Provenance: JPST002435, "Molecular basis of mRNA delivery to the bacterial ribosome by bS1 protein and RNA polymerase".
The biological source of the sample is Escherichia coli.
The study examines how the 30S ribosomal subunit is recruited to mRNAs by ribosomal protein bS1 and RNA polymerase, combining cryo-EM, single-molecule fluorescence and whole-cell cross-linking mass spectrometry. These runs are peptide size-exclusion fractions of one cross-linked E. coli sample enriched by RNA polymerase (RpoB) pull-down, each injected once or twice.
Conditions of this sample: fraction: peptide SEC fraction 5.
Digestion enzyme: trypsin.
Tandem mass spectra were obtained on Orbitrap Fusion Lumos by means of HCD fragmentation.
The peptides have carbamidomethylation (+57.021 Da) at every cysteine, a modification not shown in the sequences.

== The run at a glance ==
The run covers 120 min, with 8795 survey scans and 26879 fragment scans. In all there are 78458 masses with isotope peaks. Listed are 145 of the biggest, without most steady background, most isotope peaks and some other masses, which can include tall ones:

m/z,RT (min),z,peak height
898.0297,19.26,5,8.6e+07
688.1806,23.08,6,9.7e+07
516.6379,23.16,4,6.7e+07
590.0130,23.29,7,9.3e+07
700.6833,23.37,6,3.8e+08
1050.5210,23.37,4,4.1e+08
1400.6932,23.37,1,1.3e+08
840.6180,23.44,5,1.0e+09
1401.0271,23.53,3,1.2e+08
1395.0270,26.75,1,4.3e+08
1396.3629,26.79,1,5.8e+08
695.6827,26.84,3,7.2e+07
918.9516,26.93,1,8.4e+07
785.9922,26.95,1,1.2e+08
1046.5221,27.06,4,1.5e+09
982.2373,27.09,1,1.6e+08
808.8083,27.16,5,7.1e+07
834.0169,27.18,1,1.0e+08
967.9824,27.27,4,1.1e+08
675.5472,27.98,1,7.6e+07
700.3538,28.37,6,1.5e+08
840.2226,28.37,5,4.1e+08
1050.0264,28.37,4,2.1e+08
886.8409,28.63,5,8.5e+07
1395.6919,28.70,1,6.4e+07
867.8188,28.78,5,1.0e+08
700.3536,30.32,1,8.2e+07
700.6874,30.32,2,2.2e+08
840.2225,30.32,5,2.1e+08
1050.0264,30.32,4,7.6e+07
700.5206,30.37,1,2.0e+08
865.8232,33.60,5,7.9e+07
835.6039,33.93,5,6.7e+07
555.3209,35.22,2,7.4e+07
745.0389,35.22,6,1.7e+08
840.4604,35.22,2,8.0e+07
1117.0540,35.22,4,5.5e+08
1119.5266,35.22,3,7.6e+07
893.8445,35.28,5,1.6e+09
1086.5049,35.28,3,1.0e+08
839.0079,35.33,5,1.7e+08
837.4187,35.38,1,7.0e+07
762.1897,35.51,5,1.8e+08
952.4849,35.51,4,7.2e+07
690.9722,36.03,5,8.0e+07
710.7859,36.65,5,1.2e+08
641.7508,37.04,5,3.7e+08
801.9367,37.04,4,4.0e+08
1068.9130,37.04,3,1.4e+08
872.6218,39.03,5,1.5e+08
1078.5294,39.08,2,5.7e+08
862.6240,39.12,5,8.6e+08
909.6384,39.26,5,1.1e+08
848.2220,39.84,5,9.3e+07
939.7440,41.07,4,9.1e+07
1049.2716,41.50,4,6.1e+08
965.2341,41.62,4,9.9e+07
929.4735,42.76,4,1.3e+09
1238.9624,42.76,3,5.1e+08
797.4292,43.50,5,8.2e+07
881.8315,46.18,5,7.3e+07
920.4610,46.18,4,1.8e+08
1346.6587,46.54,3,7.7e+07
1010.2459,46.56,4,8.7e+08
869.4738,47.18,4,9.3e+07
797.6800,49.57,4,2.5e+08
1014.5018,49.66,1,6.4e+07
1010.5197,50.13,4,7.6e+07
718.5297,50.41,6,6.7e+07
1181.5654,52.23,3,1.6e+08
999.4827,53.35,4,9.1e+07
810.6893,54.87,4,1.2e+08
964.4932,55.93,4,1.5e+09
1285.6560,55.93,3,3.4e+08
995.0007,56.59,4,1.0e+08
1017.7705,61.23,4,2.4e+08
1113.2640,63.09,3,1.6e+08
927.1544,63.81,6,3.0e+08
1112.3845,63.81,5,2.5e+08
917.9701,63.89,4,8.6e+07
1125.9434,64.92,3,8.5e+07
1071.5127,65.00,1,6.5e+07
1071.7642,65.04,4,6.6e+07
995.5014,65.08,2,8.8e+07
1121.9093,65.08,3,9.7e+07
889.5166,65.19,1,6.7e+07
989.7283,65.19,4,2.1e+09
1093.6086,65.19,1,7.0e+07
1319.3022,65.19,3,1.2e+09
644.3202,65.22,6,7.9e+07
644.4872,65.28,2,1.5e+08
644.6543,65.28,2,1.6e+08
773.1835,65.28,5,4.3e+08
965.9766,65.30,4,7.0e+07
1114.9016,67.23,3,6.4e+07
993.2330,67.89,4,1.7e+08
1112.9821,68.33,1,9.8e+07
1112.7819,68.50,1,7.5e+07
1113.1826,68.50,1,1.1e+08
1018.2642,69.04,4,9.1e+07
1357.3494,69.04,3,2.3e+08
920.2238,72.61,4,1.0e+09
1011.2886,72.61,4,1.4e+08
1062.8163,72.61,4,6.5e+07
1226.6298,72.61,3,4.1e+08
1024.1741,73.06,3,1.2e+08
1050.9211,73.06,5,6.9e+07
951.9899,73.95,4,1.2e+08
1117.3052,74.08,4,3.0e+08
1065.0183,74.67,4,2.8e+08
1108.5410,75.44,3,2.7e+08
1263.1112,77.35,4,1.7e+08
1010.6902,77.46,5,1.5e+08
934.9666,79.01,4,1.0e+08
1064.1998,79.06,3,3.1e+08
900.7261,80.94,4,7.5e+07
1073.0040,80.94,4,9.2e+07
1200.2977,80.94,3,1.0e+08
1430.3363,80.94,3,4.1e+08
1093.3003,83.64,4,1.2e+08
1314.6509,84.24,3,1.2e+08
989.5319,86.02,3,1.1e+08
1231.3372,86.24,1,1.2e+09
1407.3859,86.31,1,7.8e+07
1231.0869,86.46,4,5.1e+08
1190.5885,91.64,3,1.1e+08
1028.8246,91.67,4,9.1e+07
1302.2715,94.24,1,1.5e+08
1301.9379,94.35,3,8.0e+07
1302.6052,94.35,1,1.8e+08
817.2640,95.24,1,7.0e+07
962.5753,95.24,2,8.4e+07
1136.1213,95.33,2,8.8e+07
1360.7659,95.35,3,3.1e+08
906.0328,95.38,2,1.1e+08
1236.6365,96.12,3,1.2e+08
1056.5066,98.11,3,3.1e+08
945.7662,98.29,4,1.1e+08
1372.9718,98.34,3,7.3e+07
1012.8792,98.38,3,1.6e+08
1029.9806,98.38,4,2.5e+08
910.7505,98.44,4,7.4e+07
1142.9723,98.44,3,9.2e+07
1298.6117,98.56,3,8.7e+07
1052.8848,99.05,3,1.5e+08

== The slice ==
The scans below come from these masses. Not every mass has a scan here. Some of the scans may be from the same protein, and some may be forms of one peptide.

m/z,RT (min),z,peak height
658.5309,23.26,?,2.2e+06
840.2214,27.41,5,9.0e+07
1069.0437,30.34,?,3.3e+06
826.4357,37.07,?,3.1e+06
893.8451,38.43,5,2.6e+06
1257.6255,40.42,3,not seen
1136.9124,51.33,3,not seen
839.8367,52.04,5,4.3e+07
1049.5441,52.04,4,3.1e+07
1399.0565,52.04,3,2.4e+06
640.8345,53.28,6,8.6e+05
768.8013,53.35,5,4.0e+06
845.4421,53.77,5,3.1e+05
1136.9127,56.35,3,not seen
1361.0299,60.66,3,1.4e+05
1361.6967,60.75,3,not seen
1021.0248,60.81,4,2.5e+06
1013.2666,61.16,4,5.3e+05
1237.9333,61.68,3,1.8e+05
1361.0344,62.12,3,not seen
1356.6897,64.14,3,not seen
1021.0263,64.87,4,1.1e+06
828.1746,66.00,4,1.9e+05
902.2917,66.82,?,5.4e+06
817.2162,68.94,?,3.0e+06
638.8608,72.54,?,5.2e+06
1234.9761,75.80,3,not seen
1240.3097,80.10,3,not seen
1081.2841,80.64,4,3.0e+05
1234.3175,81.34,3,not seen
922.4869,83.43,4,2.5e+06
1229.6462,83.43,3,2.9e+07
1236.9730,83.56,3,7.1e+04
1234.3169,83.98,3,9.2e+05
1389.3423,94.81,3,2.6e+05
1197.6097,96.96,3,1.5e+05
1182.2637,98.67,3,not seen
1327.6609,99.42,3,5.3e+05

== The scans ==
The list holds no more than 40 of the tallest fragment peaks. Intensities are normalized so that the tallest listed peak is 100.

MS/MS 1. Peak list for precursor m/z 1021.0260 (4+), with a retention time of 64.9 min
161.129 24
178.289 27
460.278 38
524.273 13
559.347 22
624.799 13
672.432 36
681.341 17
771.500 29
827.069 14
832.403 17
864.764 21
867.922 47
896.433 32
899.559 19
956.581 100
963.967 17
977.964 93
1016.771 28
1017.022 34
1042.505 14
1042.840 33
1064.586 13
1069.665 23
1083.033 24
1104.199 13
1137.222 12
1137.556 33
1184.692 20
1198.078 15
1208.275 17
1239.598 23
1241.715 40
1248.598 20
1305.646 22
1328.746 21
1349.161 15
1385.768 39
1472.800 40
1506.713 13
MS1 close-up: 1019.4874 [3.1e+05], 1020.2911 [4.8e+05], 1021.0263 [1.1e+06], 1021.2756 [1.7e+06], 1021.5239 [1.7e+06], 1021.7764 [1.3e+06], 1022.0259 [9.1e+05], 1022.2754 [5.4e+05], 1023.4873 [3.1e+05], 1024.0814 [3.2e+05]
Marked peaks: nothing assigned
Proposed peptide: not identified

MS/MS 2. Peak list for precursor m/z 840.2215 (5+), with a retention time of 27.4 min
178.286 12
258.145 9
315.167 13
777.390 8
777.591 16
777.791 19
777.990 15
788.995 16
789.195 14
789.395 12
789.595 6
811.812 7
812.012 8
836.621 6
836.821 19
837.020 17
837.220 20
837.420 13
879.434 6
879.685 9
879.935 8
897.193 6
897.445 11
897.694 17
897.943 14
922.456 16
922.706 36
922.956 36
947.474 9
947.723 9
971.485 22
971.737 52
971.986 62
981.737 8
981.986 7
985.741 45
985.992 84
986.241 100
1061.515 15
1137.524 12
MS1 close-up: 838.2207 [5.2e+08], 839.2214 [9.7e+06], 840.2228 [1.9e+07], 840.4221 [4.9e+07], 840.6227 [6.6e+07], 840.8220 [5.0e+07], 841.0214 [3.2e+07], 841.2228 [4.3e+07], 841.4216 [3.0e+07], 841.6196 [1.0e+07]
Marked peaks: nothing assigned
Proposed peptide: unidentified

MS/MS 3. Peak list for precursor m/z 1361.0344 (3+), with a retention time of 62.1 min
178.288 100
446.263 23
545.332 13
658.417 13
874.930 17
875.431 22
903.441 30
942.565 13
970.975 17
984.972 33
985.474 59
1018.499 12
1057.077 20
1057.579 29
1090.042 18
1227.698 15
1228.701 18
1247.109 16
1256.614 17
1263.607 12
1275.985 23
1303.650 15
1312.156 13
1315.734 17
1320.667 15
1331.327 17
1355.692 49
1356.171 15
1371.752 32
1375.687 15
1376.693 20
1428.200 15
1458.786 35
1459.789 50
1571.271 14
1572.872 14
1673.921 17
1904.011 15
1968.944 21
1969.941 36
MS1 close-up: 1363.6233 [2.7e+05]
Marked peaks: 446.263 is y_4 | 545.332 is y_5 | 658.417 is y_6 | 874.930 is b_16^2 | 875.431 is b_16^2 13C | 903.441 is b_17^2 | 942.565 is y_9 | 984.972 is b_18^2 | 985.474 is b_18^2 13C | 1018.499 is b_9 | 1057.077 is y_21^2 | 1057.579 is y_21^2 13C | 1090.042 is b_20^2 | 1227.698 is y_12 | 1228.701 is y_12 13C | 1247.109 is b_23-NH3^2 | 1303.650 is b_24-NH3^2 | 1312.156 is b_24^2 | 1371.752 is y_14 | 1375.687 is b_12 | 1376.693 is b_12 13C | 1458.786 is y_15 | 1459.789 is y_15 13C | 1968.944 is b_18 | 1969.941 is b_18 13C
Proposed peptide: ISEETHHALTE[+14.0157]LSTNAGYPITETLSGSGDLGQVLVDAIK, very low
Source protein: Universal stress protein A (uspA, P0AED2), if the peptide is right

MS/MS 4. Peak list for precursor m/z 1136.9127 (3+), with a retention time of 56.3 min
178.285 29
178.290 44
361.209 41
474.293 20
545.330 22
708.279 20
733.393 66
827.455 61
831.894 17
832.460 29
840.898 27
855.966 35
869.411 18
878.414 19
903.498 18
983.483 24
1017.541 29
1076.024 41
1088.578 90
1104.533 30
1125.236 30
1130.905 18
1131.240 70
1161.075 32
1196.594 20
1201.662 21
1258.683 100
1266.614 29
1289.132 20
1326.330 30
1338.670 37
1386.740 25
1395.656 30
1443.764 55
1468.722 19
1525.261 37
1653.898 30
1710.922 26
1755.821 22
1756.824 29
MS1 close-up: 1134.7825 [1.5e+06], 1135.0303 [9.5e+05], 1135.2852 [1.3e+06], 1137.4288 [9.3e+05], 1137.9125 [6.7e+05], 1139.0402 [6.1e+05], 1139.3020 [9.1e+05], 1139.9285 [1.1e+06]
Marked peaks: 361.209 is y_3 | 474.293 is y_4 | 545.330 is y_5 | 733.393 is y_7 | 827.455 is y_17^2 | 832.460 is y_8 | 840.898 is b_17-H2O^2 | 855.966 is y_18^2 | 869.411 is b_18-H2O^2 | 878.414 is b_18^2 | 903.498 is y_9 | 983.483 is b_20^2 | 1017.541 is y_10 | 1076.024 is b_22^2 | 1088.578 is y_11 | 1104.533 is b_23^2 | 1130.905 is parent-H2O^3 | 1131.240 is parent-NH3^3 | 1161.075 is b_24^2 | 1196.594 is b_25^2 | 1201.662 is y_12 | 1258.683 is y_13 | 1266.614 is b_13 | 1289.132 is b_27^2 | 1338.670 is b_28^2 | 1386.740 is y_14 | 1395.656 is b_14 | 1443.764 is y_15 | 1653.898 is y_17 | 1710.922 is y_18 | 1755.821 is b_18 | 1756.824 is b_18 13C
Proposed peptide: TPGHPEVGYTAGVETTTGPLGQGIANAVGMAIAE[+14.0157]K, low
Source protein: Transketolase 1 (tktA, P27302), if the peptide is right

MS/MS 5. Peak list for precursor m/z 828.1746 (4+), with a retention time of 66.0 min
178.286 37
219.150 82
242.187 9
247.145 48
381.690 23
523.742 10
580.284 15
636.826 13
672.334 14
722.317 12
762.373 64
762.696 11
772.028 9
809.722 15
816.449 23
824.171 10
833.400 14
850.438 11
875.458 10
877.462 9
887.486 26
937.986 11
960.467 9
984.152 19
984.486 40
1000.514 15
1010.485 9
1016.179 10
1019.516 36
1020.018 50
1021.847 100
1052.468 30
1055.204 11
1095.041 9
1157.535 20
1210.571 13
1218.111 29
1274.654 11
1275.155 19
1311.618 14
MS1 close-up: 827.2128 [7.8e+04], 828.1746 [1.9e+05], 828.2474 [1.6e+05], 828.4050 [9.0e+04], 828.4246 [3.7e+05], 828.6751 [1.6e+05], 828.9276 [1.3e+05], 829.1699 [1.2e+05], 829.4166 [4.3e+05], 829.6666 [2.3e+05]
Marked peaks: 219.150 is a_2 | 242.187 is y_2-H2O | 247.145 is b_2 | 381.690 is y_6^2 | 523.742 is b_10^2 | 580.284 is b_11^2 | 636.826 is b_12^2 | 762.373 is y_6 | 875.458 is y_7 | 937.986 is y_16^2 | 984.152 is y_26^3 | 984.486 is y_26^3 13C | 1019.516 is y_17^2 | 1020.018 is y_17^2 13C | 1021.847 is y_27^3 | 1210.571 is y_10 | 1218.111 is b_22^2 | 1274.654 is b_23^2 | 1275.155 is b_23^2 13C | 1311.618 is y_11
Proposed peptide: FVLSNGHGSM[+15.9949]LIYSLLHLTGYDLPM[+15.9949]EELK, fairly high
Source protein: Transketolase 1 (tktA, P27302)

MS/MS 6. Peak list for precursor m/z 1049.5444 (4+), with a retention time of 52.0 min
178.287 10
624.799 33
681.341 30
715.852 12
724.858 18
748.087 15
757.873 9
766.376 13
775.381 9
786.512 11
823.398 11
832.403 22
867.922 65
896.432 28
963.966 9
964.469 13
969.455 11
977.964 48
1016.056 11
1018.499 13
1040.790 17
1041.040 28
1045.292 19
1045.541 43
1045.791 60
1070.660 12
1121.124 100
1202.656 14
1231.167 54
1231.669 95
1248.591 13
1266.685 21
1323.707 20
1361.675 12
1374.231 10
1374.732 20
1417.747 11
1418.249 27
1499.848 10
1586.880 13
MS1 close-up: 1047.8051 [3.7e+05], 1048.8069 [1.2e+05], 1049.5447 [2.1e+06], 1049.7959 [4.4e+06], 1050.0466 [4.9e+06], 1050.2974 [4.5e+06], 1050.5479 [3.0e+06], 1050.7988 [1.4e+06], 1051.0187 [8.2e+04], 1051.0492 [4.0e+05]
Marked peaks: 624.799 is b_11^2 | 681.341 is b_12^2 | 715.852 is b_13-H2O^2 | 724.858 is b_13^2 | 766.376 is b_14-H2O^2 | 775.381 is b_14^2 | 786.512 is y_7 | 823.398 is b_15-H2O^2 | 832.403 is b_15^2 | 867.922 is b_16^2 | 896.432 is b_17^2 | 969.455 is b_18-NH3^2 | 977.964 is b_18^2 | 1016.056 is y_20^2 | 1018.499 is b_9 | 1045.292 is parent-NH3^4 | 1045.541 is parent-NH3^4 13C | 1045.791 is parent-NH3^4 13C2 | 1070.660 is y_10 | 1121.124 is y_22^2 | 1202.656 is y_23^2 | 1231.167 is y_24^2 | 1231.669 is y_24^2 13C | 1248.591 is b_11 | 1266.685 is y_25^2 | 1323.707 is y_26^2 | 1361.675 is b_12 | 1374.231 is y_27^2 | 1374.732 is y_27^2 13C | 1417.747 is y_28^2 | 1418.249 is y_28^2 13C | 1499.848 is y_15 | 1586.880 is y_16
Proposed peptide: ISEETHHALTELSTNAGYPITETLSGSGDLGQVLVDAIKK, fairly high
Source protein: Universal stress protein A (uspA, P0AED2)

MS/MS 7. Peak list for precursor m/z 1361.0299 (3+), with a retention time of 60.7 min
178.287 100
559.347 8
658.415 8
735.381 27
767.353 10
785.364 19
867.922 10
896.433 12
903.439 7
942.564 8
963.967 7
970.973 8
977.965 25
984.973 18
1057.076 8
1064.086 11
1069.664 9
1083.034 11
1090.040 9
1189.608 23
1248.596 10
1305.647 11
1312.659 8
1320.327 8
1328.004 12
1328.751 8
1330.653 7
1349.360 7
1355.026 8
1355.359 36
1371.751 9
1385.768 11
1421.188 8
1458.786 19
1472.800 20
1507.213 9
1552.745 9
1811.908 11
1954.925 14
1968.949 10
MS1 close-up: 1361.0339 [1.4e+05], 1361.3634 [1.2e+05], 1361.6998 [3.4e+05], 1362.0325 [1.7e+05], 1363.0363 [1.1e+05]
Marked peaks: nothing assigned
Proposed peptide: not identified

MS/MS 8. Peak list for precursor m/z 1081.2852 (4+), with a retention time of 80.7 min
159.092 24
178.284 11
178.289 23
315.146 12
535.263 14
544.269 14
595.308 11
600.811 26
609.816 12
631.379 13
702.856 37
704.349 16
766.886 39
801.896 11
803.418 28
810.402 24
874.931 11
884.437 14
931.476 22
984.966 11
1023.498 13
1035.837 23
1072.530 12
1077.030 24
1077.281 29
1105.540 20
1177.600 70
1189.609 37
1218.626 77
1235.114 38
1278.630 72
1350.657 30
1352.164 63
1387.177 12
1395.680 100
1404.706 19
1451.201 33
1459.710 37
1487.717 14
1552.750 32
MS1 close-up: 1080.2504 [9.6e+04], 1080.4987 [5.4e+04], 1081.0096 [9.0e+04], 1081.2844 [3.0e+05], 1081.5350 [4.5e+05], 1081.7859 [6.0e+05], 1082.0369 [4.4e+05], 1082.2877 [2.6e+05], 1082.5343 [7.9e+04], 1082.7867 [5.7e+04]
Marked peaks: 159.092 is imm(W) | 315.146 is int WQ | 544.269 is b_11-H2O^2 | 600.811 is b_12-H2O^2 | 609.816 is b_12^2 | 631.379 is y_5 | 702.856 is b_13^2 | 704.349 is b_7 | 766.886 is b_14^2 | 801.896 is b_15-NH3^2 | 803.418 is b_8 | 810.402 is b_15^2 | 874.931 is b_16-H2O^2 | 931.476 is b_9 | 984.966 is b_18^2 | 1072.530 is y_18^2 | 1077.030 is parent-NH3^4 | 1077.281 is parent-NH3^4 13C | 1105.540 is b_11 | 1177.600 is y_20^2 | 1218.626 is b_12 | 1235.114 is y_21^2 | 1278.630 is y_22^2 | 1350.657 is y_11 | 1352.164 is y_23^2 | 1387.177 is y_24-NH3^2 | 1395.680 is y_24^2 | 1404.706 is b_13 | 1451.201 is y_25-NH3^2 | 1459.710 is y_25^2 | 1487.717 is y_12 | 1552.750 is y_26^2
Proposed peptide: RQGGGTFVQSSLWQSFSDPLVELLSDHPESQYDLLETR, fairly high
Source protein: Pyruvate dehydrogenase complex repressor (pdhR, P0ACM1)

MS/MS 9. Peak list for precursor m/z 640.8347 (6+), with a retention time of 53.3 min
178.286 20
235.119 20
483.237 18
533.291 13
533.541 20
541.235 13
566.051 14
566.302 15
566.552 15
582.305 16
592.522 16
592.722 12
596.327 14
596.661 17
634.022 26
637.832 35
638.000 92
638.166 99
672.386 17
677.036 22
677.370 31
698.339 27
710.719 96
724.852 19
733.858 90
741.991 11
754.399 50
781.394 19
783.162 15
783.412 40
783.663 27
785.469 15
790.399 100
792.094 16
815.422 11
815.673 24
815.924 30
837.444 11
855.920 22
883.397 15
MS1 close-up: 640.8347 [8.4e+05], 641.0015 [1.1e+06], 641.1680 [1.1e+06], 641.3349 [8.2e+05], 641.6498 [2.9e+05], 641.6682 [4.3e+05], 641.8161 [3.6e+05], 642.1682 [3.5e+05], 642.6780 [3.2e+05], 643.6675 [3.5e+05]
Marked peaks: 235.119 is b_2 | 483.237 is b_4 | 582.305 is b_5 | 596.327 is y_16^3 | 596.661 is y_16^3 13C | 634.022 is y_17^3 | 637.832 is parent-H2O^6 | 638.000 is parent-NH3^6 | 638.166 is parent-NH3^6 13C | 672.386 is y_6 | 677.036 is y_18^3 | 677.370 is y_18^3 13C | 698.339 is b_12^2 | 710.719 is y_19^3 | 724.852 is b_13-H2O^2 | 733.858 is b_13^2 | 754.399 is y_20^3 | 781.394 is b_14-H2O^2 | 785.469 is y_7 | 790.399 is b_14^2 | 792.094 is y_21^3 | 837.444 is y_15^2 | 855.920 is b_15^2 | 883.397 is b_8
Proposed peptide: HPTFVEGDIRNEALMTEILHDHAIDTVIHFAGLK, fairly high
Source protein: UDP-glucose 4-epimerase (galE, P09147)

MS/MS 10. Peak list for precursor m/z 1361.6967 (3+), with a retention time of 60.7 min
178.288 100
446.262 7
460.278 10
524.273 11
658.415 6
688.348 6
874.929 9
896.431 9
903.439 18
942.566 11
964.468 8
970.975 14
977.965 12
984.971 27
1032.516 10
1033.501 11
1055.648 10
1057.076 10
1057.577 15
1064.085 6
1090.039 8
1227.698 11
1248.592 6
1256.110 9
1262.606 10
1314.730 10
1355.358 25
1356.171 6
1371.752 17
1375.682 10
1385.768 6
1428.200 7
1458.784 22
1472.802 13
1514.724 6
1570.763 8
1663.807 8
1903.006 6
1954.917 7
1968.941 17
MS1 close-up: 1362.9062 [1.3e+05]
Marked peaks: 446.262 is y_4 | 658.415 is y_6 | 896.431 is b_17^2 | 942.566 is y_9 | 977.965 is b_18^2 | 1055.648 is y_10 | 1227.698 is y_12 | 1248.592 is b_11 | 1314.730 is y_13 | 1371.752 is y_14 | 1458.784 is y_15 | 1663.807 is b_15 | 1903.006 is y_19 | 1954.917 is b_18
Proposed peptide: ISEETHHALTELSTNAGYP[+15.9949]ITETLSGSGDLGQVLVDAIK, very low
Source protein: Universal stress protein A (uspA, P0AED2), if the peptide is right

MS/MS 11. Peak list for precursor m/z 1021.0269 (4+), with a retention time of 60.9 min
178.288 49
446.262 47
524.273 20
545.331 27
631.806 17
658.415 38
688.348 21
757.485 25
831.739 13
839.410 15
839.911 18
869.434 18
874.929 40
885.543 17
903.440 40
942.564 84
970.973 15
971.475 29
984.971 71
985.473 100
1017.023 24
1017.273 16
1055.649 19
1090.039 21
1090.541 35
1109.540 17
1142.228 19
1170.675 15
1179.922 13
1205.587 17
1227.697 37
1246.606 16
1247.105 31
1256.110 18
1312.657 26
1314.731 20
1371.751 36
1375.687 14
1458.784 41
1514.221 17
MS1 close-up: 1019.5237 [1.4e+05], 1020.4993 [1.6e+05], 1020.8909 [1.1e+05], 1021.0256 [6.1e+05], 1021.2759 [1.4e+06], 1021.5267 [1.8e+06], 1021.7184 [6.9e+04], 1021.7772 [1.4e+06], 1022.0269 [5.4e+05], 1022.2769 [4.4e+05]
Marked peaks: 446.262 is y_4 | 545.331 is y_5 | 631.806 is b_11^2 | 658.415 is y_6 | 688.348 is b_12^2 | 757.485 is y_7 | 839.410 is b_15^2 | 839.911 is b_15^2 13C | 874.929 is b_16^2 | 885.543 is y_8 | 903.440 is b_17^2 | 942.564 is y_9 | 984.971 is b_18^2 | 985.473 is b_18^2 13C | 1055.649 is y_10 | 1090.039 is b_20^2 | 1090.541 is b_20^2 13C | 1170.675 is y_11 | 1227.697 is y_12 | 1246.606 is b_23-H2O^2 | 1247.105 is b_23-NH3^2 | 1314.731 is y_13 | 1371.751 is y_14 | 1375.687 is b_12 | 1458.784 is y_15
Proposed peptide: ISE[+14.0157]ETHHALTELSTNAGYPITETLSGSGDLGQVLVDAIK, very low; else ISEE[+14.0157]THHALTELSTNAGYPITETLSGSGDLGQVLVDAIK, very low; else ISEETHHALTE[+14.0157]LSTNAGYPITETLSGSGDLGQVLVDAIK, very low
These differ only in where the modification sits.
Source protein: Universal stress protein A (uspA, P0AED2)

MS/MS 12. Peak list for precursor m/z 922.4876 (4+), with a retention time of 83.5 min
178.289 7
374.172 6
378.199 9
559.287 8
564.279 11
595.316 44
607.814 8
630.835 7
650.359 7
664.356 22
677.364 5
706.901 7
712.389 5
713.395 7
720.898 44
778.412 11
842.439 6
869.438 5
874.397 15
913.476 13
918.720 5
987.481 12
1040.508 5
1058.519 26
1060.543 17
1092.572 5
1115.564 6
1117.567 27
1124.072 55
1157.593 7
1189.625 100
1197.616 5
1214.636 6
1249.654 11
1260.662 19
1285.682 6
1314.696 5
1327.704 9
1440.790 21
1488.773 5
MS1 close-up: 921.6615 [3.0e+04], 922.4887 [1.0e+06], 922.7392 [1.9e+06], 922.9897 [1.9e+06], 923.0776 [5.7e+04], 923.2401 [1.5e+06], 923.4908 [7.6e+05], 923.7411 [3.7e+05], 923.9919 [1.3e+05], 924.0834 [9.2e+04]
Marked peaks: 374.172 is int PEF | 378.199 is y_4 | 559.287 is b_11^2 | 564.279 is y_5 | 595.316 is y_11^2 | 607.814 is b_12^2 | 630.835 is y_12^2 | 664.356 is b_13^2 | 677.364 is y_6 | 712.389 is b_14-NH3^2 | 713.395 is b_7 | 720.898 is b_14^2 | 778.412 is y_7 | 842.439 is b_8 | 913.476 is b_9 | 1060.543 is b_10 | 1092.572 is y_10 | 1115.564 is y_22-NH3^2 | 1117.567 is b_11 | 1124.072 is y_22^2 | 1157.593 is b_23^2 | 1189.625 is y_11 | 1249.654 is b_25^2 | 1260.662 is y_12 | 1285.682 is y_25^2 | 1327.704 is b_13 | 1440.790 is b_14 | 1488.773 is y_14
Proposed peptide: KASQNAIEAFGPLLPEFLGGSADLAPSNLTLWSGSK, fairly high
Source protein: Transketolase 1 (tktA, P27302)

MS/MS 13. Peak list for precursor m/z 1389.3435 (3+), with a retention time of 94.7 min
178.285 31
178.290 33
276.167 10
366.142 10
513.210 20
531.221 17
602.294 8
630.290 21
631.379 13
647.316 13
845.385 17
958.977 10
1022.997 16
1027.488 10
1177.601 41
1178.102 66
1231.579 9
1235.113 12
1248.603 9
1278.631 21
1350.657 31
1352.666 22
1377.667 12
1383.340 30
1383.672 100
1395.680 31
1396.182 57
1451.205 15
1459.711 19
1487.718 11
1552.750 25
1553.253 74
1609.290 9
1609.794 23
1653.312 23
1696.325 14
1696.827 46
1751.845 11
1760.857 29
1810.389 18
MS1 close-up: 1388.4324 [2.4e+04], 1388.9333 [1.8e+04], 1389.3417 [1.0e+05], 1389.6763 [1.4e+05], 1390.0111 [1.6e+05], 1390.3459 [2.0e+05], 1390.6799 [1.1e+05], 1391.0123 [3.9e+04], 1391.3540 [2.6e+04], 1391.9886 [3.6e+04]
Relative to scan 8, this peptide measures about 156.10 Da lighter. Recurring here: scan 8's y_11, y_12, y_20^2, y_21^2, y_22^2, y_24^2, y_25^2 and y_26^2. Shifted by that mass: that scan's b_8 to 647.316 (b_7 here), b_13 to 1248.603 (b_12 here).
Marked peaks: 276.167 is y_2 | 531.221 is b_6-NH3 | 630.290 is b_7-NH3 | 631.379 is y_5 | 647.316 is b_7 | 845.385 is y_14^2 | 1022.997 is y_17^2 | 1177.601 is y_20^2 | 1178.102 is y_20^2 13C | 1231.579 is b_12-NH3 | 1235.113 is y_21^2 | 1248.603 is b_12 | 1278.631 is y_22^2 | 1350.657 is y_11 | 1383.340 is parent-H2O^3 | 1383.672 is parent-NH3^3 | 1395.680 is y_24^2 | 1396.182 is y_24^2 13C | 1451.205 is y_25-NH3^2 | 1459.711 is y_25^2 | 1487.718 is y_12 | 1552.750 is y_26^2 | 1553.253 is y_26^2 13C | 1609.290 is y_27^2 | 1609.794 is y_27^2 13C | 1696.325 is y_29^2 | 1696.827 is y_29^2 13C | 1751.845 is y_30-NH3^2
Proposed peptide: QGGGTFVQSSLWQSFSDPLVELLSDHPESQYDLLETR, fairly high
Source protein: Pyruvate dehydrogenase complex repressor (pdhR, P0ACM1)

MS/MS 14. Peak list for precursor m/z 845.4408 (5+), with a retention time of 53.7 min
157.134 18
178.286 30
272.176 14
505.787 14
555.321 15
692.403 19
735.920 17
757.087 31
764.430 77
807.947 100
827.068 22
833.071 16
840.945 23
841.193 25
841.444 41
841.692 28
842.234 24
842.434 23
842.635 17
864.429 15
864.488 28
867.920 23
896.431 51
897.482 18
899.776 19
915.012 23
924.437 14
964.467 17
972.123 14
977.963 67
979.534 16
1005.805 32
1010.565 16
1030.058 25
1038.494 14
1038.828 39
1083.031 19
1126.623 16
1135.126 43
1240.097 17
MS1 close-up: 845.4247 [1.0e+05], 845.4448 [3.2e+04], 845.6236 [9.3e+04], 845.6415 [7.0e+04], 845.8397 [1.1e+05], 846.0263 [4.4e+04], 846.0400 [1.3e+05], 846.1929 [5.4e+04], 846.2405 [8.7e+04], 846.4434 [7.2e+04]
Marked peaks: nothing assigned
Proposed peptide: unknown

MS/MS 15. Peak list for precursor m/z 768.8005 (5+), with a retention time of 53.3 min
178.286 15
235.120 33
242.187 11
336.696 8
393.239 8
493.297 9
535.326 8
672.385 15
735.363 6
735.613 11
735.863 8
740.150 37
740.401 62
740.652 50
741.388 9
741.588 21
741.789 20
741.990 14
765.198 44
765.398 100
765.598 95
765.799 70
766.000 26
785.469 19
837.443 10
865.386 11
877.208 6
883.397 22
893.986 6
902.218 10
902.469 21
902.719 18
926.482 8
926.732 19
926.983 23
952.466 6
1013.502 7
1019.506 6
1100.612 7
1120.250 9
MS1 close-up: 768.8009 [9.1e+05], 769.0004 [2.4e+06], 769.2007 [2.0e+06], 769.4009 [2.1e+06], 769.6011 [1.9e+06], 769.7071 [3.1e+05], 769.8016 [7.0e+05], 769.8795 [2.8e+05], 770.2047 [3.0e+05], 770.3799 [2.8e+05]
Same neutral mass as scan 9, at another charge and at about the same time. The peaks in common include scan 9's b_2, b_8, y_6, y_7 and y_15^2.
Marked peaks: 235.120 is b_2 | 242.187 is y_2-H2O | 336.696 is y_6^2 | 393.239 is y_7^2 | 493.297 is y_9^2 | 535.326 is y_5 | 672.385 is y_6 | 741.388 is y_33^5 | 741.588 is y_33^5 13C | 741.789 is y_33^5 13C2 | 741.990 is y_33^5 13C3 | 765.198 is parent-H2O^5 | 765.398 is parent-NH3^5 | 765.598 is parent-NH3^5 13C | 765.799 is parent-NH3^5 13C2 | 766.000 is parent-NH3^5 13C3 | 785.469 is y_7 | 837.443 is y_15^2 | 865.386 is b_8-H2O | 883.397 is b_8 | 893.986 is y_16^2 | 952.466 is b_25^3 | 1100.612 is y_10
Proposed peptide: HPTFVEGDIRNEALMTEILHDHAIDTVIHFAGLK, fairly high
Source protein: UDP-glucose 4-epimerase (galE, P09147)

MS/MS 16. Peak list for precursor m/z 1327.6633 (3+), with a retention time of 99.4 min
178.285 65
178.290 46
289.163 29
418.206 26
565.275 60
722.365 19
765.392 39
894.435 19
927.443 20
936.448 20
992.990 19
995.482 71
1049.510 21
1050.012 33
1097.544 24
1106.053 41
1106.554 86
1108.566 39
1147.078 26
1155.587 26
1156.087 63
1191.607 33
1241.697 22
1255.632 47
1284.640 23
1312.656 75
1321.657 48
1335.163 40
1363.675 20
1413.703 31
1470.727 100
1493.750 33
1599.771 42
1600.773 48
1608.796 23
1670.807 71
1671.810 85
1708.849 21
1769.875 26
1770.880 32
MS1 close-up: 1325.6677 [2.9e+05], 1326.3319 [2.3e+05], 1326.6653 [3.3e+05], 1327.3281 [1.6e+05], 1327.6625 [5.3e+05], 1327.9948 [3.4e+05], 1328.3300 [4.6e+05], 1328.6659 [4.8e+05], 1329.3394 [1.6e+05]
Marked peaks: 289.163 is y_2 | 418.206 is y_3 | 565.275 is y_4 | 722.365 is b_7 | 765.392 is y_6 | 894.435 is y_7 | 995.482 is y_8 | 1049.510 is b_19^2 | 1050.012 is b_19^2 13C | 1097.544 is b_20-NH3^2 | 1106.053 is b_20^2 | 1106.554 is b_20^2 13C | 1108.566 is y_9 | 1147.078 is b_21-NH3^2 | 1155.587 is b_21^2 | 1156.087 is b_21^2 13C | 1255.632 is y_10 | 1312.656 is y_11 | 1321.657 is parent-NH3^3 | 1413.703 is y_12 | 1470.727 is y_13 | 1599.771 is y_14 | 1600.773 is y_14 13C | 1670.807 is y_15 | 1671.810 is y_15 13C | 1769.875 is y_16 | 1770.880 is y_16 13C
Proposed peptide: TAPHPAFPTDM[+15.9949]QAQFTLLNLVAEGTGFITETVFENR at M+1, fairly high
Source protein: UDP-N-acetylglucosamine 1-carboxyvinyltransferase (murA, Q8X9J9)

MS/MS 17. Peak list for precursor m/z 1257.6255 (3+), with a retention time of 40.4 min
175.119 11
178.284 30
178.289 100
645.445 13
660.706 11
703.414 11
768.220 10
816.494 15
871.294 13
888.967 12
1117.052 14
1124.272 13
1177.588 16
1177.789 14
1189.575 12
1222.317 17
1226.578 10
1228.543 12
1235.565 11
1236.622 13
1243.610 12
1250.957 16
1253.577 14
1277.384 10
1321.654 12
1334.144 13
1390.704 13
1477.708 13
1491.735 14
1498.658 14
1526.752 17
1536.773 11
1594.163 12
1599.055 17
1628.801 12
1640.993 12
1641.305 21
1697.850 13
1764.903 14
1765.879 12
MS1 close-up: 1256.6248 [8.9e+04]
Marked peaks: 175.119 is y_1 | 703.414 is y_7 | 816.494 is y_8 | 1226.578 is y_22^2 | 1250.957 is parent-NH3^3 | 1536.773 is y_14 | 1764.903 is y_16
Proposed peptide: HTHLDIATITGGVAYMNHAEVFSENQDIVVATTGR at M+3, low; else HTHLDIATITGGVAYMN[+0.9840]HAEVFSENQDIVVATTGR at M+2, very low
Deamidation and a 13C precursor both add about 1 Da.
Source protein: ATP-dependent RNA helicase SrmB (srmB, P21507), if the peptide is right

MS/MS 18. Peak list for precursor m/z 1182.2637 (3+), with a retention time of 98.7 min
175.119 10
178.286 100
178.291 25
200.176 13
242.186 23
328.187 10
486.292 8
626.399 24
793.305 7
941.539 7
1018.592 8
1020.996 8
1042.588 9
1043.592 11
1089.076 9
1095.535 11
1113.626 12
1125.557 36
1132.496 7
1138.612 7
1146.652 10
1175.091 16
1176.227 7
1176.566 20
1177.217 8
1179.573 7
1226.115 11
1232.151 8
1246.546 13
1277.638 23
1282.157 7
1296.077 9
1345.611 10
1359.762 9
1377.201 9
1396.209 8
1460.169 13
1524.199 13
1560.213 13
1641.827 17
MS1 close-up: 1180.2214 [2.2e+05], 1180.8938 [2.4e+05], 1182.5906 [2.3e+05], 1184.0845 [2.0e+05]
Marked peaks: 175.119 is y_1 | 626.399 is y_6 | 941.539 is y_9 | 1042.588 is y_10 | 1043.592 is y_10 13C | 1095.535 is b_9 | 1113.626 is y_11 | 1125.557 is y_20^2 | 1175.091 is y_21^2 | 1277.638 is b_11-H2O | 1282.157 is y_23^2
Proposed peptide: YDANEYLLLTVPLPFECETYATSEVPLAGLR, fairly high
Source protein: HTH-type transcriptional regulator YqhC (yqhC, Q46855)

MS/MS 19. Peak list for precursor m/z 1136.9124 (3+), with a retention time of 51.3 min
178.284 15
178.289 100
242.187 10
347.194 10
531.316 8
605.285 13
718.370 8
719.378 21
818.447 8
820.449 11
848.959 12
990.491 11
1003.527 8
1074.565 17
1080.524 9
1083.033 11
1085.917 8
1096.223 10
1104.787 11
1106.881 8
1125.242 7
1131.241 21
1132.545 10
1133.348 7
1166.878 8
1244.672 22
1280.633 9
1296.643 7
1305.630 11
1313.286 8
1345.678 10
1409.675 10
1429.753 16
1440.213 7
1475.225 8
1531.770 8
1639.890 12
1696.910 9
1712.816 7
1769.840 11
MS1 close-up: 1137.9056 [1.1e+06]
Marked peaks: 347.194 is y_3 | 531.316 is y_5 | 719.378 is y_7 | 818.447 is y_8 | 820.449 is y_17^2 | 848.959 is y_18^2 | 990.491 is b_20^2 | 1003.527 is y_10 | 1074.565 is y_11 | 1083.033 is b_22^2 | 1131.241 is parent-NH3^3 | 1244.672 is y_13 | 1280.633 is b_13 | 1345.678 is b_28^2 | 1409.675 is b_14 | 1429.753 is y_15 | 1475.225 is b_31^2 | 1531.770 is b_32^2 | 1639.890 is y_17 | 1696.910 is y_18 | 1712.816 is b_17 | 1769.840 is b_18
Proposed peptide: TPGHPE[+14.0157]VGYTAGVETTTGPLGQGIANAVGMAIAEK, very low
Source protein: Transketolase 1 (tktA, P27302), if the peptide is right

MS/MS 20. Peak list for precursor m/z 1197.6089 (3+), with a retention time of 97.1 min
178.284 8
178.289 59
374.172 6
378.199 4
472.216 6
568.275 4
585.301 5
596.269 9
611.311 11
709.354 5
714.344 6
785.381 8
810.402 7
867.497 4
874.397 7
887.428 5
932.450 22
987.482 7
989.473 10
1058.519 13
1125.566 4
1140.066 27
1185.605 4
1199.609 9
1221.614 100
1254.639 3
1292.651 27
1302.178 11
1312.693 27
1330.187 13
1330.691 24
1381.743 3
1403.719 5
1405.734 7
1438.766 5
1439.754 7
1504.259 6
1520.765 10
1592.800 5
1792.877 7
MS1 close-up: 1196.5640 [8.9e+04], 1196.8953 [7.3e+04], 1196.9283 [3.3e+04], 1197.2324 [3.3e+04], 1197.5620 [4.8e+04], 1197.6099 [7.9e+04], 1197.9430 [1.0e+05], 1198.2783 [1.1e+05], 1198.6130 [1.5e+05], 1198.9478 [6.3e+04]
Marked peaks: 374.172 is int PEF | 378.199 is y_4 | 472.216 is b_5 | 568.275 is b_6-NH3 | 585.301 is b_6 | 596.269 is y_5 | 611.311 is y_11^2 | 709.354 is y_6 | 714.344 is b_7 | 785.381 is b_8 | 810.402 is y_7 | 932.450 is b_9 | 989.473 is b_10 | 1140.066 is y_22^2 | 1199.609 is b_12 | 1221.614 is y_11 | 1292.651 is y_12 | 1312.693 is b_13 | 1330.187 is y_26^2 | 1330.691 is y_26^2 13C | 1403.719 is y_27^2 | 1405.734 is y_13 | 1520.765 is y_14 | 1792.877 is y_18
Proposed peptide: ASQNAIEAFGPLLPEFLGGSADLAPSNLTLW[+31.9898]SGSK, fairly high
Source protein: Transketolase 1 (tktA, P27302)

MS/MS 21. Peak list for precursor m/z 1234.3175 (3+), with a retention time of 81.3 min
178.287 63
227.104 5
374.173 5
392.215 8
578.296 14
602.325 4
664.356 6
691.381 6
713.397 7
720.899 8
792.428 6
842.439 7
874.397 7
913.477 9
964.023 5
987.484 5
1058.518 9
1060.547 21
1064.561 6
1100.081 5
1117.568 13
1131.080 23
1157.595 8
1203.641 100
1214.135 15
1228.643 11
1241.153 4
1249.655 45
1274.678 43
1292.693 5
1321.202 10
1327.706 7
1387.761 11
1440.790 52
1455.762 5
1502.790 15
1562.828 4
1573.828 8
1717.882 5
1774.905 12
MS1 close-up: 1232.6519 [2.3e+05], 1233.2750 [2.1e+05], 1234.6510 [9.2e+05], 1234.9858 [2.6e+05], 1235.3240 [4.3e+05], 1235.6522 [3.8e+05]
Marked peaks: nothing assigned
Proposed peptide: unknown

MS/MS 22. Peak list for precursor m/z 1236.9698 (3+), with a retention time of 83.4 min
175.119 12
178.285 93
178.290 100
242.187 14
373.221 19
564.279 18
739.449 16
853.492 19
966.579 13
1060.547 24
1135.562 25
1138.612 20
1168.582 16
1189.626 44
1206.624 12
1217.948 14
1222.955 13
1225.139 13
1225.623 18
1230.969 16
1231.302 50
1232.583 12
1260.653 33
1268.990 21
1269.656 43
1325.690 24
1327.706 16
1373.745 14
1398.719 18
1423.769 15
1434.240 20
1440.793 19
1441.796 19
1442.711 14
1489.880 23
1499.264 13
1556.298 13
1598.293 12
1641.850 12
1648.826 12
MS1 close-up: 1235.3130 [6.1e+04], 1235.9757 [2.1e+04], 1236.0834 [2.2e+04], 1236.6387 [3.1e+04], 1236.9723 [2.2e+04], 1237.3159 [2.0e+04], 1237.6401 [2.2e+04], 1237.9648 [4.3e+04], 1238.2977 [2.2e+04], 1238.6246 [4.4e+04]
Marked peaks: 564.279 is y_5 | 1060.547 is b_10 | 1168.582 is b_23^2 | 1189.626 is y_11 | 1230.969 is parent-H2O^3 | 1231.302 is parent-NH3^3 | 1260.653 is y_12 | 1327.706 is b_13 | 1373.745 is y_13 | 1398.719 is y_27^2 | 1423.769 is b_14-NH3 | 1434.240 is y_28^2 | 1440.793 is b_14 | 1441.796 is b_14 13C
Proposed peptide: KASQNAIEAFGPLLPEFLGGSADLAPSNLTLWSGSK, carrying a sodium ion in place of a proton (+21.982 Da) at an undetermined site, low
Source protein: Transketolase 1 (tktA, P27302), if the peptide is right

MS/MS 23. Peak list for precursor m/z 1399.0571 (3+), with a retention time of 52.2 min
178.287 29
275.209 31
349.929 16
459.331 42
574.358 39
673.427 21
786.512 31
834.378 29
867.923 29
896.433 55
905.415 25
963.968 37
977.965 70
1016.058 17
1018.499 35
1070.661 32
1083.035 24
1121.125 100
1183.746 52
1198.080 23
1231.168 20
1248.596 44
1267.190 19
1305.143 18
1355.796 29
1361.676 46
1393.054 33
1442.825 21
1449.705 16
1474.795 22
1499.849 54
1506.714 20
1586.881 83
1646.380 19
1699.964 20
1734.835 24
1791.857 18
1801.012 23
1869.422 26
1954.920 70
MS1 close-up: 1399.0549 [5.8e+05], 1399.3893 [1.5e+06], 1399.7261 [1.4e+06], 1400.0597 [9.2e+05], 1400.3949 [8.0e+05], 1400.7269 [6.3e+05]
Same neutral mass as scan 6, at another charge and at about the same time. Shared peaks include that scan's b_18^2, y_7, y_10, y_15, y_16, y_20^2, y_22^2 and y_24^2.
Marked peaks: 275.209 is y_2 | 459.331 is y_4 | 574.358 is y_5 | 673.427 is y_6 | 786.512 is y_7 | 834.378 is b_7 | 867.923 is b_16^2 | 896.433 is b_17^2 | 905.415 is b_8 | 977.965 is b_18^2 | 1016.058 is y_20^2 | 1018.499 is b_9 | 1070.661 is y_10 | 1083.035 is b_20^2 | 1121.125 is y_22^2 | 1183.746 is y_11 | 1198.080 is b_22^2 | 1231.168 is y_24^2 | 1248.596 is b_11 | 1305.143 is b_24^2 | 1355.796 is y_13 | 1361.676 is b_12 | 1393.054 is parent-H2O^3 | 1442.825 is y_14 | 1499.849 is y_15 | 1506.714 is b_29^2 | 1586.881 is y_16 | 1699.964 is y_17 | 1734.835 is b_16 | 1791.857 is b_17 | 1801.012 is y_18 | 1954.920 is b_18
Proposed peptide: ISEETHHALTELSTNAGYPITETLSGSGDLGQVLVDAIKK, high
Source protein: Universal stress protein A (uspA, P0AED2)

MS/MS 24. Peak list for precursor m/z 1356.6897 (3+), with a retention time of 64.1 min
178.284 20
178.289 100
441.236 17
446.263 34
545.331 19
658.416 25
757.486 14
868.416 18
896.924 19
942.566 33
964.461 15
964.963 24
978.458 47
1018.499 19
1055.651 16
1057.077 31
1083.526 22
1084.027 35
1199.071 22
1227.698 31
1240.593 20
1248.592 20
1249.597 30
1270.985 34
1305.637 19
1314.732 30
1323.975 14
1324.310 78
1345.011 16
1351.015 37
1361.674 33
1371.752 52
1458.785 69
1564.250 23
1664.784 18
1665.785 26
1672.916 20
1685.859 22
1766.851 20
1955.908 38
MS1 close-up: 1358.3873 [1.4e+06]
Relative to scan 6, the neutral mass is about 127.10 Da lighter. The peaks in common include scan 6's b_9, b_11 and b_12.
Marked peaks: 441.236 is int PITE | 446.263 is y_4 | 545.331 is y_5 | 658.416 is y_6 | 757.486 is y_7 | 868.416 is b_16^2 | 896.924 is b_17^2 | 942.566 is y_9 | 978.458 is b_18^2 | 1018.499 is b_9 | 1055.651 is y_10 | 1057.077 is y_21^2 | 1083.526 is b_20^2 | 1084.027 is b_20^2 13C | 1227.698 is y_12 | 1240.593 is b_23-NH3^2 | 1248.592 is b_11 | 1249.597 is b_11 13C | 1305.637 is b_24^2 | 1314.732 is y_13 | 1351.015 is parent-NH3^3 | 1361.674 is b_12 | 1371.752 is y_14 | 1458.785 is y_15 | 1664.784 is b_15 | 1665.785 is b_15 13C | 1672.916 is y_17 | 1955.908 is b_18
Proposed peptide: ISEETHHALTELSTN[+0.9840]AGYPITETLSGSGDLGQVLVDAIK, fairly high
Source protein: Universal stress protein A (uspA, P0AED2)

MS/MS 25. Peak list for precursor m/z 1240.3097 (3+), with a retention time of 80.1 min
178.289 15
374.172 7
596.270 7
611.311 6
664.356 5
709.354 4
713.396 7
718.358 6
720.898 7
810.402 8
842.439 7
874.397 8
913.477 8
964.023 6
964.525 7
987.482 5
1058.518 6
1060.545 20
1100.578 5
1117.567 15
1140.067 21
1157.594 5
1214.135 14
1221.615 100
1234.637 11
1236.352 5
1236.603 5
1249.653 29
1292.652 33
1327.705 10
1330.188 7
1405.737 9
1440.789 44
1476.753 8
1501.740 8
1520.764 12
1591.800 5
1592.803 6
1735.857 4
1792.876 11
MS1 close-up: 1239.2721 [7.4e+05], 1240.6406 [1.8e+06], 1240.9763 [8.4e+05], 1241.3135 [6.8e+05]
Marked peaks: 374.172 is int PEF | 596.270 is y_5 | 611.311 is y_11^2 | 664.356 is b_13^2 | 709.354 is y_6 | 713.396 is b_7 | 720.898 is b_14^2 | 810.402 is y_7 | 842.439 is b_8 | 913.477 is b_9 | 964.023 is b_18^2 | 964.525 is b_18^2 13C | 1060.545 is b_10 | 1117.567 is b_11 | 1140.067 is y_22^2 | 1157.594 is b_23^2 | 1214.135 is b_24^2 | 1221.615 is y_11 | 1234.637 is parent-NH3^3 | 1249.653 is b_25^2 | 1292.652 is y_12 | 1327.705 is b_13 | 1330.188 is y_26^2 | 1405.737 is y_13 | 1440.789 is b_14 | 1520.764 is y_14 | 1591.800 is y_15 | 1592.803 is y_15 13C | 1735.857 is y_17 | 1792.876 is y_18
Proposed peptide: KASQNAIEAFGPLLPEFLGGSADLAPSNLTLW[+31.9898]SGSK, very low
Source protein: Transketolase 1 (tktA, P27302), if the peptide is right

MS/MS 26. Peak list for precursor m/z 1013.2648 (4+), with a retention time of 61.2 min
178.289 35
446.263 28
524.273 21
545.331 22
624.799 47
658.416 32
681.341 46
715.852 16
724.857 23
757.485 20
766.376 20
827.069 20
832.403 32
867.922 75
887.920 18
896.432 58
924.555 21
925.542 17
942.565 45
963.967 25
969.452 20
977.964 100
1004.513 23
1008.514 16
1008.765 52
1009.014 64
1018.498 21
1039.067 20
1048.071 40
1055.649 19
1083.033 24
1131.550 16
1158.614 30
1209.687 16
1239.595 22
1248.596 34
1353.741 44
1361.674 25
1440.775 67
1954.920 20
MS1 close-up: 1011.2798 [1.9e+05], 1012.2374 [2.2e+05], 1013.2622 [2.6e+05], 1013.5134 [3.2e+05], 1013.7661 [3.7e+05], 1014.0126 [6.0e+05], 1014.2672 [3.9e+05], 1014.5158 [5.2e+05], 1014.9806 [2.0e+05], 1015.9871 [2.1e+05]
Marked peaks: nothing assigned
Proposed peptide: unknown

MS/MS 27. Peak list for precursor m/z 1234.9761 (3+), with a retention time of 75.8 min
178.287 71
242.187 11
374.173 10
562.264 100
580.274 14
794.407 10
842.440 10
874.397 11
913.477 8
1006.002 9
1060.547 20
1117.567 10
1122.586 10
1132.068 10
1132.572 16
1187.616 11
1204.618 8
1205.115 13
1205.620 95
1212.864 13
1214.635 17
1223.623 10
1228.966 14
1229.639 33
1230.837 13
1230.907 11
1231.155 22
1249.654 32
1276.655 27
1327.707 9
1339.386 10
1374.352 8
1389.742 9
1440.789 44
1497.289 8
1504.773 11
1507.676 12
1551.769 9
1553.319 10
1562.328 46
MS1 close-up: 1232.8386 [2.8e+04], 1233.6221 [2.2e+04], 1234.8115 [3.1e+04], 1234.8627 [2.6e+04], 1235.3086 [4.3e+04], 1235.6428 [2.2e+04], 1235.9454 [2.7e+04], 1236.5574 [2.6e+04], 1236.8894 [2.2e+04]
Marked peaks: 374.173 is int PEF | 562.264 is y_5-H2O | 580.274 is y_5 | 794.407 is y_7 | 842.440 is b_8 | 913.477 is b_9 | 1060.547 is b_10 | 1117.567 is b_11 | 1132.068 is y_22^2 | 1132.572 is y_22^2 13C | 1187.616 is y_11-H2O | 1205.620 is y_11 | 1228.966 is parent-H2O^3 | 1249.654 is b_25^2 | 1276.655 is y_12 | 1327.707 is b_13 | 1389.742 is y_13 | 1440.789 is b_14 | 1504.773 is y_14 | 1553.319 is b_31-H2O^2 | 1562.328 is b_31^2
Proposed peptide: KASQNAIEAFGPLLPEFLGGSADLAPSNLTLW[+15.9949]SGSK, very low
Source protein: Transketolase 1 (tktA, P27302), if the peptide is right

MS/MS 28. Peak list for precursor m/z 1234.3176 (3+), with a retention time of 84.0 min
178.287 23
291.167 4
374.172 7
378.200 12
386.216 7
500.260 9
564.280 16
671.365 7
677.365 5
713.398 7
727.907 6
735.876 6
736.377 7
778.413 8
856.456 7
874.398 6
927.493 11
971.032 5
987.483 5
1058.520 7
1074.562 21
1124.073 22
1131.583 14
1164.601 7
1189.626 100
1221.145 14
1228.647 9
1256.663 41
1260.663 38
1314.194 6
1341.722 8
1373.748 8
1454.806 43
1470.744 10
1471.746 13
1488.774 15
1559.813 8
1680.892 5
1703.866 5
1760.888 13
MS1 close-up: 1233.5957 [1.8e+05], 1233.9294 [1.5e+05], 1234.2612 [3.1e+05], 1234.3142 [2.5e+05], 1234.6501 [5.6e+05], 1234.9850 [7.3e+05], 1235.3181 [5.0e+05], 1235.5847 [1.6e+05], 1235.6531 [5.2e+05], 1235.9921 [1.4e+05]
Against scan 12, the neutral mass is about 14.01 Da heavier. Shared peaks include scan 12's y_4, y_5, y_6, y_7, y_11, y_12, y_14 and y_22^2. Shifted by that mass: that scan's b_8 to 856.456, b_9 to 927.493, b_10 to 1074.562, b_11 to 1131.583, b_13 to 1341.722.
Marked peaks: 291.167 is y_3 | 374.172 is int PEF | 378.200 is y_4 | 564.280 is y_5 | 671.365 is b_13^2 | 677.365 is y_6 | 713.398 is b_7 | 727.907 is b_14^2 | 736.377 is y_14-NH3^2 | 778.413 is y_7 | 856.456 is b_8 | 927.493 is b_9 | 971.032 is b_18^2 | 1074.562 is b_10 | 1124.073 is y_22^2 | 1131.583 is b_11 | 1164.601 is b_23^2 | 1189.626 is y_11 | 1221.145 is b_24^2 | 1228.647 is b_12 | 1256.663 is b_25^2 | 1260.663 is y_12 | 1314.194 is y_26^2 | 1341.722 is b_13 | 1373.748 is y_13 | 1454.806 is b_14 | 1471.746 is y_14-NH3 | 1488.774 is y_14 | 1559.813 is y_15 | 1680.892 is b_16 | 1703.866 is y_17 | 1760.888 is y_18
Proposed peptide: KASQNAIE[+14.0157]AFGPLLPEFLGGSADLAPSNLTLWSGSK, fairly high
Source protein: Transketolase 1 (tktA, P27302)

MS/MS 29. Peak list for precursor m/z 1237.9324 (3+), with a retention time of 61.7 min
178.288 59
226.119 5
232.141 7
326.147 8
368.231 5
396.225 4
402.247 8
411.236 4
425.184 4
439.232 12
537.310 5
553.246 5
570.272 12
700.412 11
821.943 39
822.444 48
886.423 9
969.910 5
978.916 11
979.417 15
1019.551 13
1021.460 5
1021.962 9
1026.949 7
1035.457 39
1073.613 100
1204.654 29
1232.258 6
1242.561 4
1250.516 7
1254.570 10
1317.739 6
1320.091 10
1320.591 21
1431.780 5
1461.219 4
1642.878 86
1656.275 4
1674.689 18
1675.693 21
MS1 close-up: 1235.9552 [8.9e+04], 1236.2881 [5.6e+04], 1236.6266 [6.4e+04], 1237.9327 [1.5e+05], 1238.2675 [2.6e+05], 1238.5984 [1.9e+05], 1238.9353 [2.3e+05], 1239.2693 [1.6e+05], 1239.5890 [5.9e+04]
Marked peaks: 226.119 is int PQ | 232.141 is y_2 | 326.147 is int PNN | 396.225 is int PQGI | 402.247 is y_4 | 425.184 is b_3 | 439.232 is int IPNN | 537.310 is y_10^2 | 570.272 is int PNNLM | 700.412 is y_7 | 821.943 is y_15^2 | 822.444 is y_15^2 13C | 886.423 is b_8 | 969.910 is b_19-H2O^2 | 978.916 is b_19^2 | 979.417 is b_19^2 13C | 1019.551 is y_19^2 | 1026.949 is b_20-NH3^2 | 1035.457 is b_20^2 | 1073.613 is y_10 | 1204.654 is y_11 | 1232.258 is parent-NH3^3 | 1242.561 is b_12 | 1254.570 is b_24^2 | 1317.739 is y_12 | 1320.091 is b_25^2 | 1320.591 is b_25^2 13C | 1431.780 is y_13 | 1642.878 is y_15 | 1674.689 is b_16 | 1675.693 is b_16 13C
Proposed peptide: YFNPVGAHPSGDMGEDPQGIPNNLMPYIAQVAVGR, fairly high
Source protein: UDP-glucose 4-epimerase (galE, P09147)

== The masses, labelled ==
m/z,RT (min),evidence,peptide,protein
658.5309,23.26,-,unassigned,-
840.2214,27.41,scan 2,unassigned,-
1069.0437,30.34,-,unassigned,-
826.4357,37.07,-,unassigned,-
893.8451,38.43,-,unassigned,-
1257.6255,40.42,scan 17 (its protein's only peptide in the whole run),HTHLDIATITGGVAYMNHAEVFSENQDIVVATTGR at M+3 (only a guess),"srmB, if the peptide is right (rests on one peptide)"
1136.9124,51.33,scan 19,TPGHPE[+14.0157]VGYTAGVETTTGPLGQGIANAVGMAIAEK (only a guess),"tktA, if the peptide is right"
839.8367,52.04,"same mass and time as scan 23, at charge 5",ISEETHHALTELSTNAGYPITETLSGSGDLGQVLVDAIKK,uspA
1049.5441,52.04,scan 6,ISEETHHALTELSTNAGYPITETLSGSGDLGQVLVDAIKK,uspA
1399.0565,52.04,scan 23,ISEETHHALTELSTNAGYPITETLSGSGDLGQVLVDAIKK,uspA
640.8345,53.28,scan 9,HPTFVEGDIRNEALMTEILHDHAIDTVIHFAGLK,galE
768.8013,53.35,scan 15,HPTFVEGDIRNEALMTEILHDHAIDTVIHFAGLK,galE
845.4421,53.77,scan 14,unassigned,-
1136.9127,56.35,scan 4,TPGHPEVGYTAGVETTTGPLGQGIANAVGMAIAE[+14.0157]K (only a guess),"tktA, if the peptide is right"
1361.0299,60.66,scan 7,unassigned,-
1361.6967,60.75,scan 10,ISEETHHALTELSTNAGYP[+15.9949]ITETLSGSGDLGQVLVDAIK (only a guess),"uspA, if the peptide is right"
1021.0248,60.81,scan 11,ISE[+14.0157]ETHHALTELSTNAGYPITETLSGSGDLGQVLVDAIK (site uncertain),uspA
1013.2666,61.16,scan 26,unassigned,-
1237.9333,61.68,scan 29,YFNPVGAHPSGDMGEDPQGIPNNLMPYIAQVAVGR,galE
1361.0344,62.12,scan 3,ISEETHHALTE[+14.0157]LSTNAGYPITETLSGSGDLGQVLVDAIK (only a guess),"uspA, if the peptide is right"
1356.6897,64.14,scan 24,ISEETHHALTELSTN[+0.9840]AGYPITETLSGSGDLGQVLVDAIK,uspA
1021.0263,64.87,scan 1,unassigned,-
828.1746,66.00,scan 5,FVLSNGHGSM[+15.9949]LIYSLLHLTGYDLPM[+15.9949]EELK,tktA
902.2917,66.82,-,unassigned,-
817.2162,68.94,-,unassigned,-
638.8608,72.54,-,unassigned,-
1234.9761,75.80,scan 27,KASQNAIEAFGPLLPEFLGGSADLAPSNLTLW[+15.9949]SGSK (only a guess),"tktA, if the peptide is right"
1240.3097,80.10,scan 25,KASQNAIEAFGPLLPEFLGGSADLAPSNLTLW[+31.9898]SGSK (only a guess),"tktA, if the peptide is right"
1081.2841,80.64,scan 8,RQGGGTFVQSSLWQSFSDPLVELLSDHPESQYDLLETR,pdhR
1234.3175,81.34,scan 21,unassigned,-
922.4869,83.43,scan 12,KASQNAIEAFGPLLPEFLGGSADLAPSNLTLWSGSK,tktA
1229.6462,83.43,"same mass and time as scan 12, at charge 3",KASQNAIEAFGPLLPEFLGGSADLAPSNLTLWSGSK,tktA
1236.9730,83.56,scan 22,KASQNAIEAFGPLLPEFLGGSADLAPSNLTLWSGSK with a sodium ion in place of a proton (+21.982 Da) (unlocalised) (only a guess),"tktA, if the peptide is right"
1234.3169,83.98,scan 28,KASQNAIE[+14.0157]AFGPLLPEFLGGSADLAPSNLTLWSGSK,tktA
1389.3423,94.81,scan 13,QGGGTFVQSSLWQSFSDPLVELLSDHPESQYDLLETR,pdhR
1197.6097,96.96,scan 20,ASQNAIEAFGPLLPEFLGGSADLAPSNLTLW[+31.9898]SGSK,tktA
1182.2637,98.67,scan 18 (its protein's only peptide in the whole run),YDANEYLLLTVPLPFECETYATSEVPLAGLR,yqhC (rests on one peptide)
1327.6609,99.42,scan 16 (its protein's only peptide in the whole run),TAPHPAFPTDM[+15.9949]QAQFTLLNLVAEGTGFITETVFENR at M+1,murA (rests on one peptide)

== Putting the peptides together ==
- Scans 5, 12, 20 and 28: 3 peptides of Transketolase 1 (tktA, P27302). These scans cover residues 60-88 and 359-394 of its 663 residues. Scans 4, 19, 22, 25 and 27 may belong here too.
- Scans 6, 11, 23 and 24: 2 peptides of Universal stress protein A (uspA, P0AED2). These scans cover residues 62-101 of its 144 residues. Scans 3 and 10 may belong here too.
- Scans 8 and 13: 2 peptides of Pyruvate dehydrogenase complex repressor (pdhR, P0ACM1). These scans cover residues 67-104 of its 254 residues.
- Scans 9, 15 and 29: 2 peptides of UDP-glucose 4-epimerase (galE, P09147). These scans cover residues 51-84 and 177-211 of its 338 residues.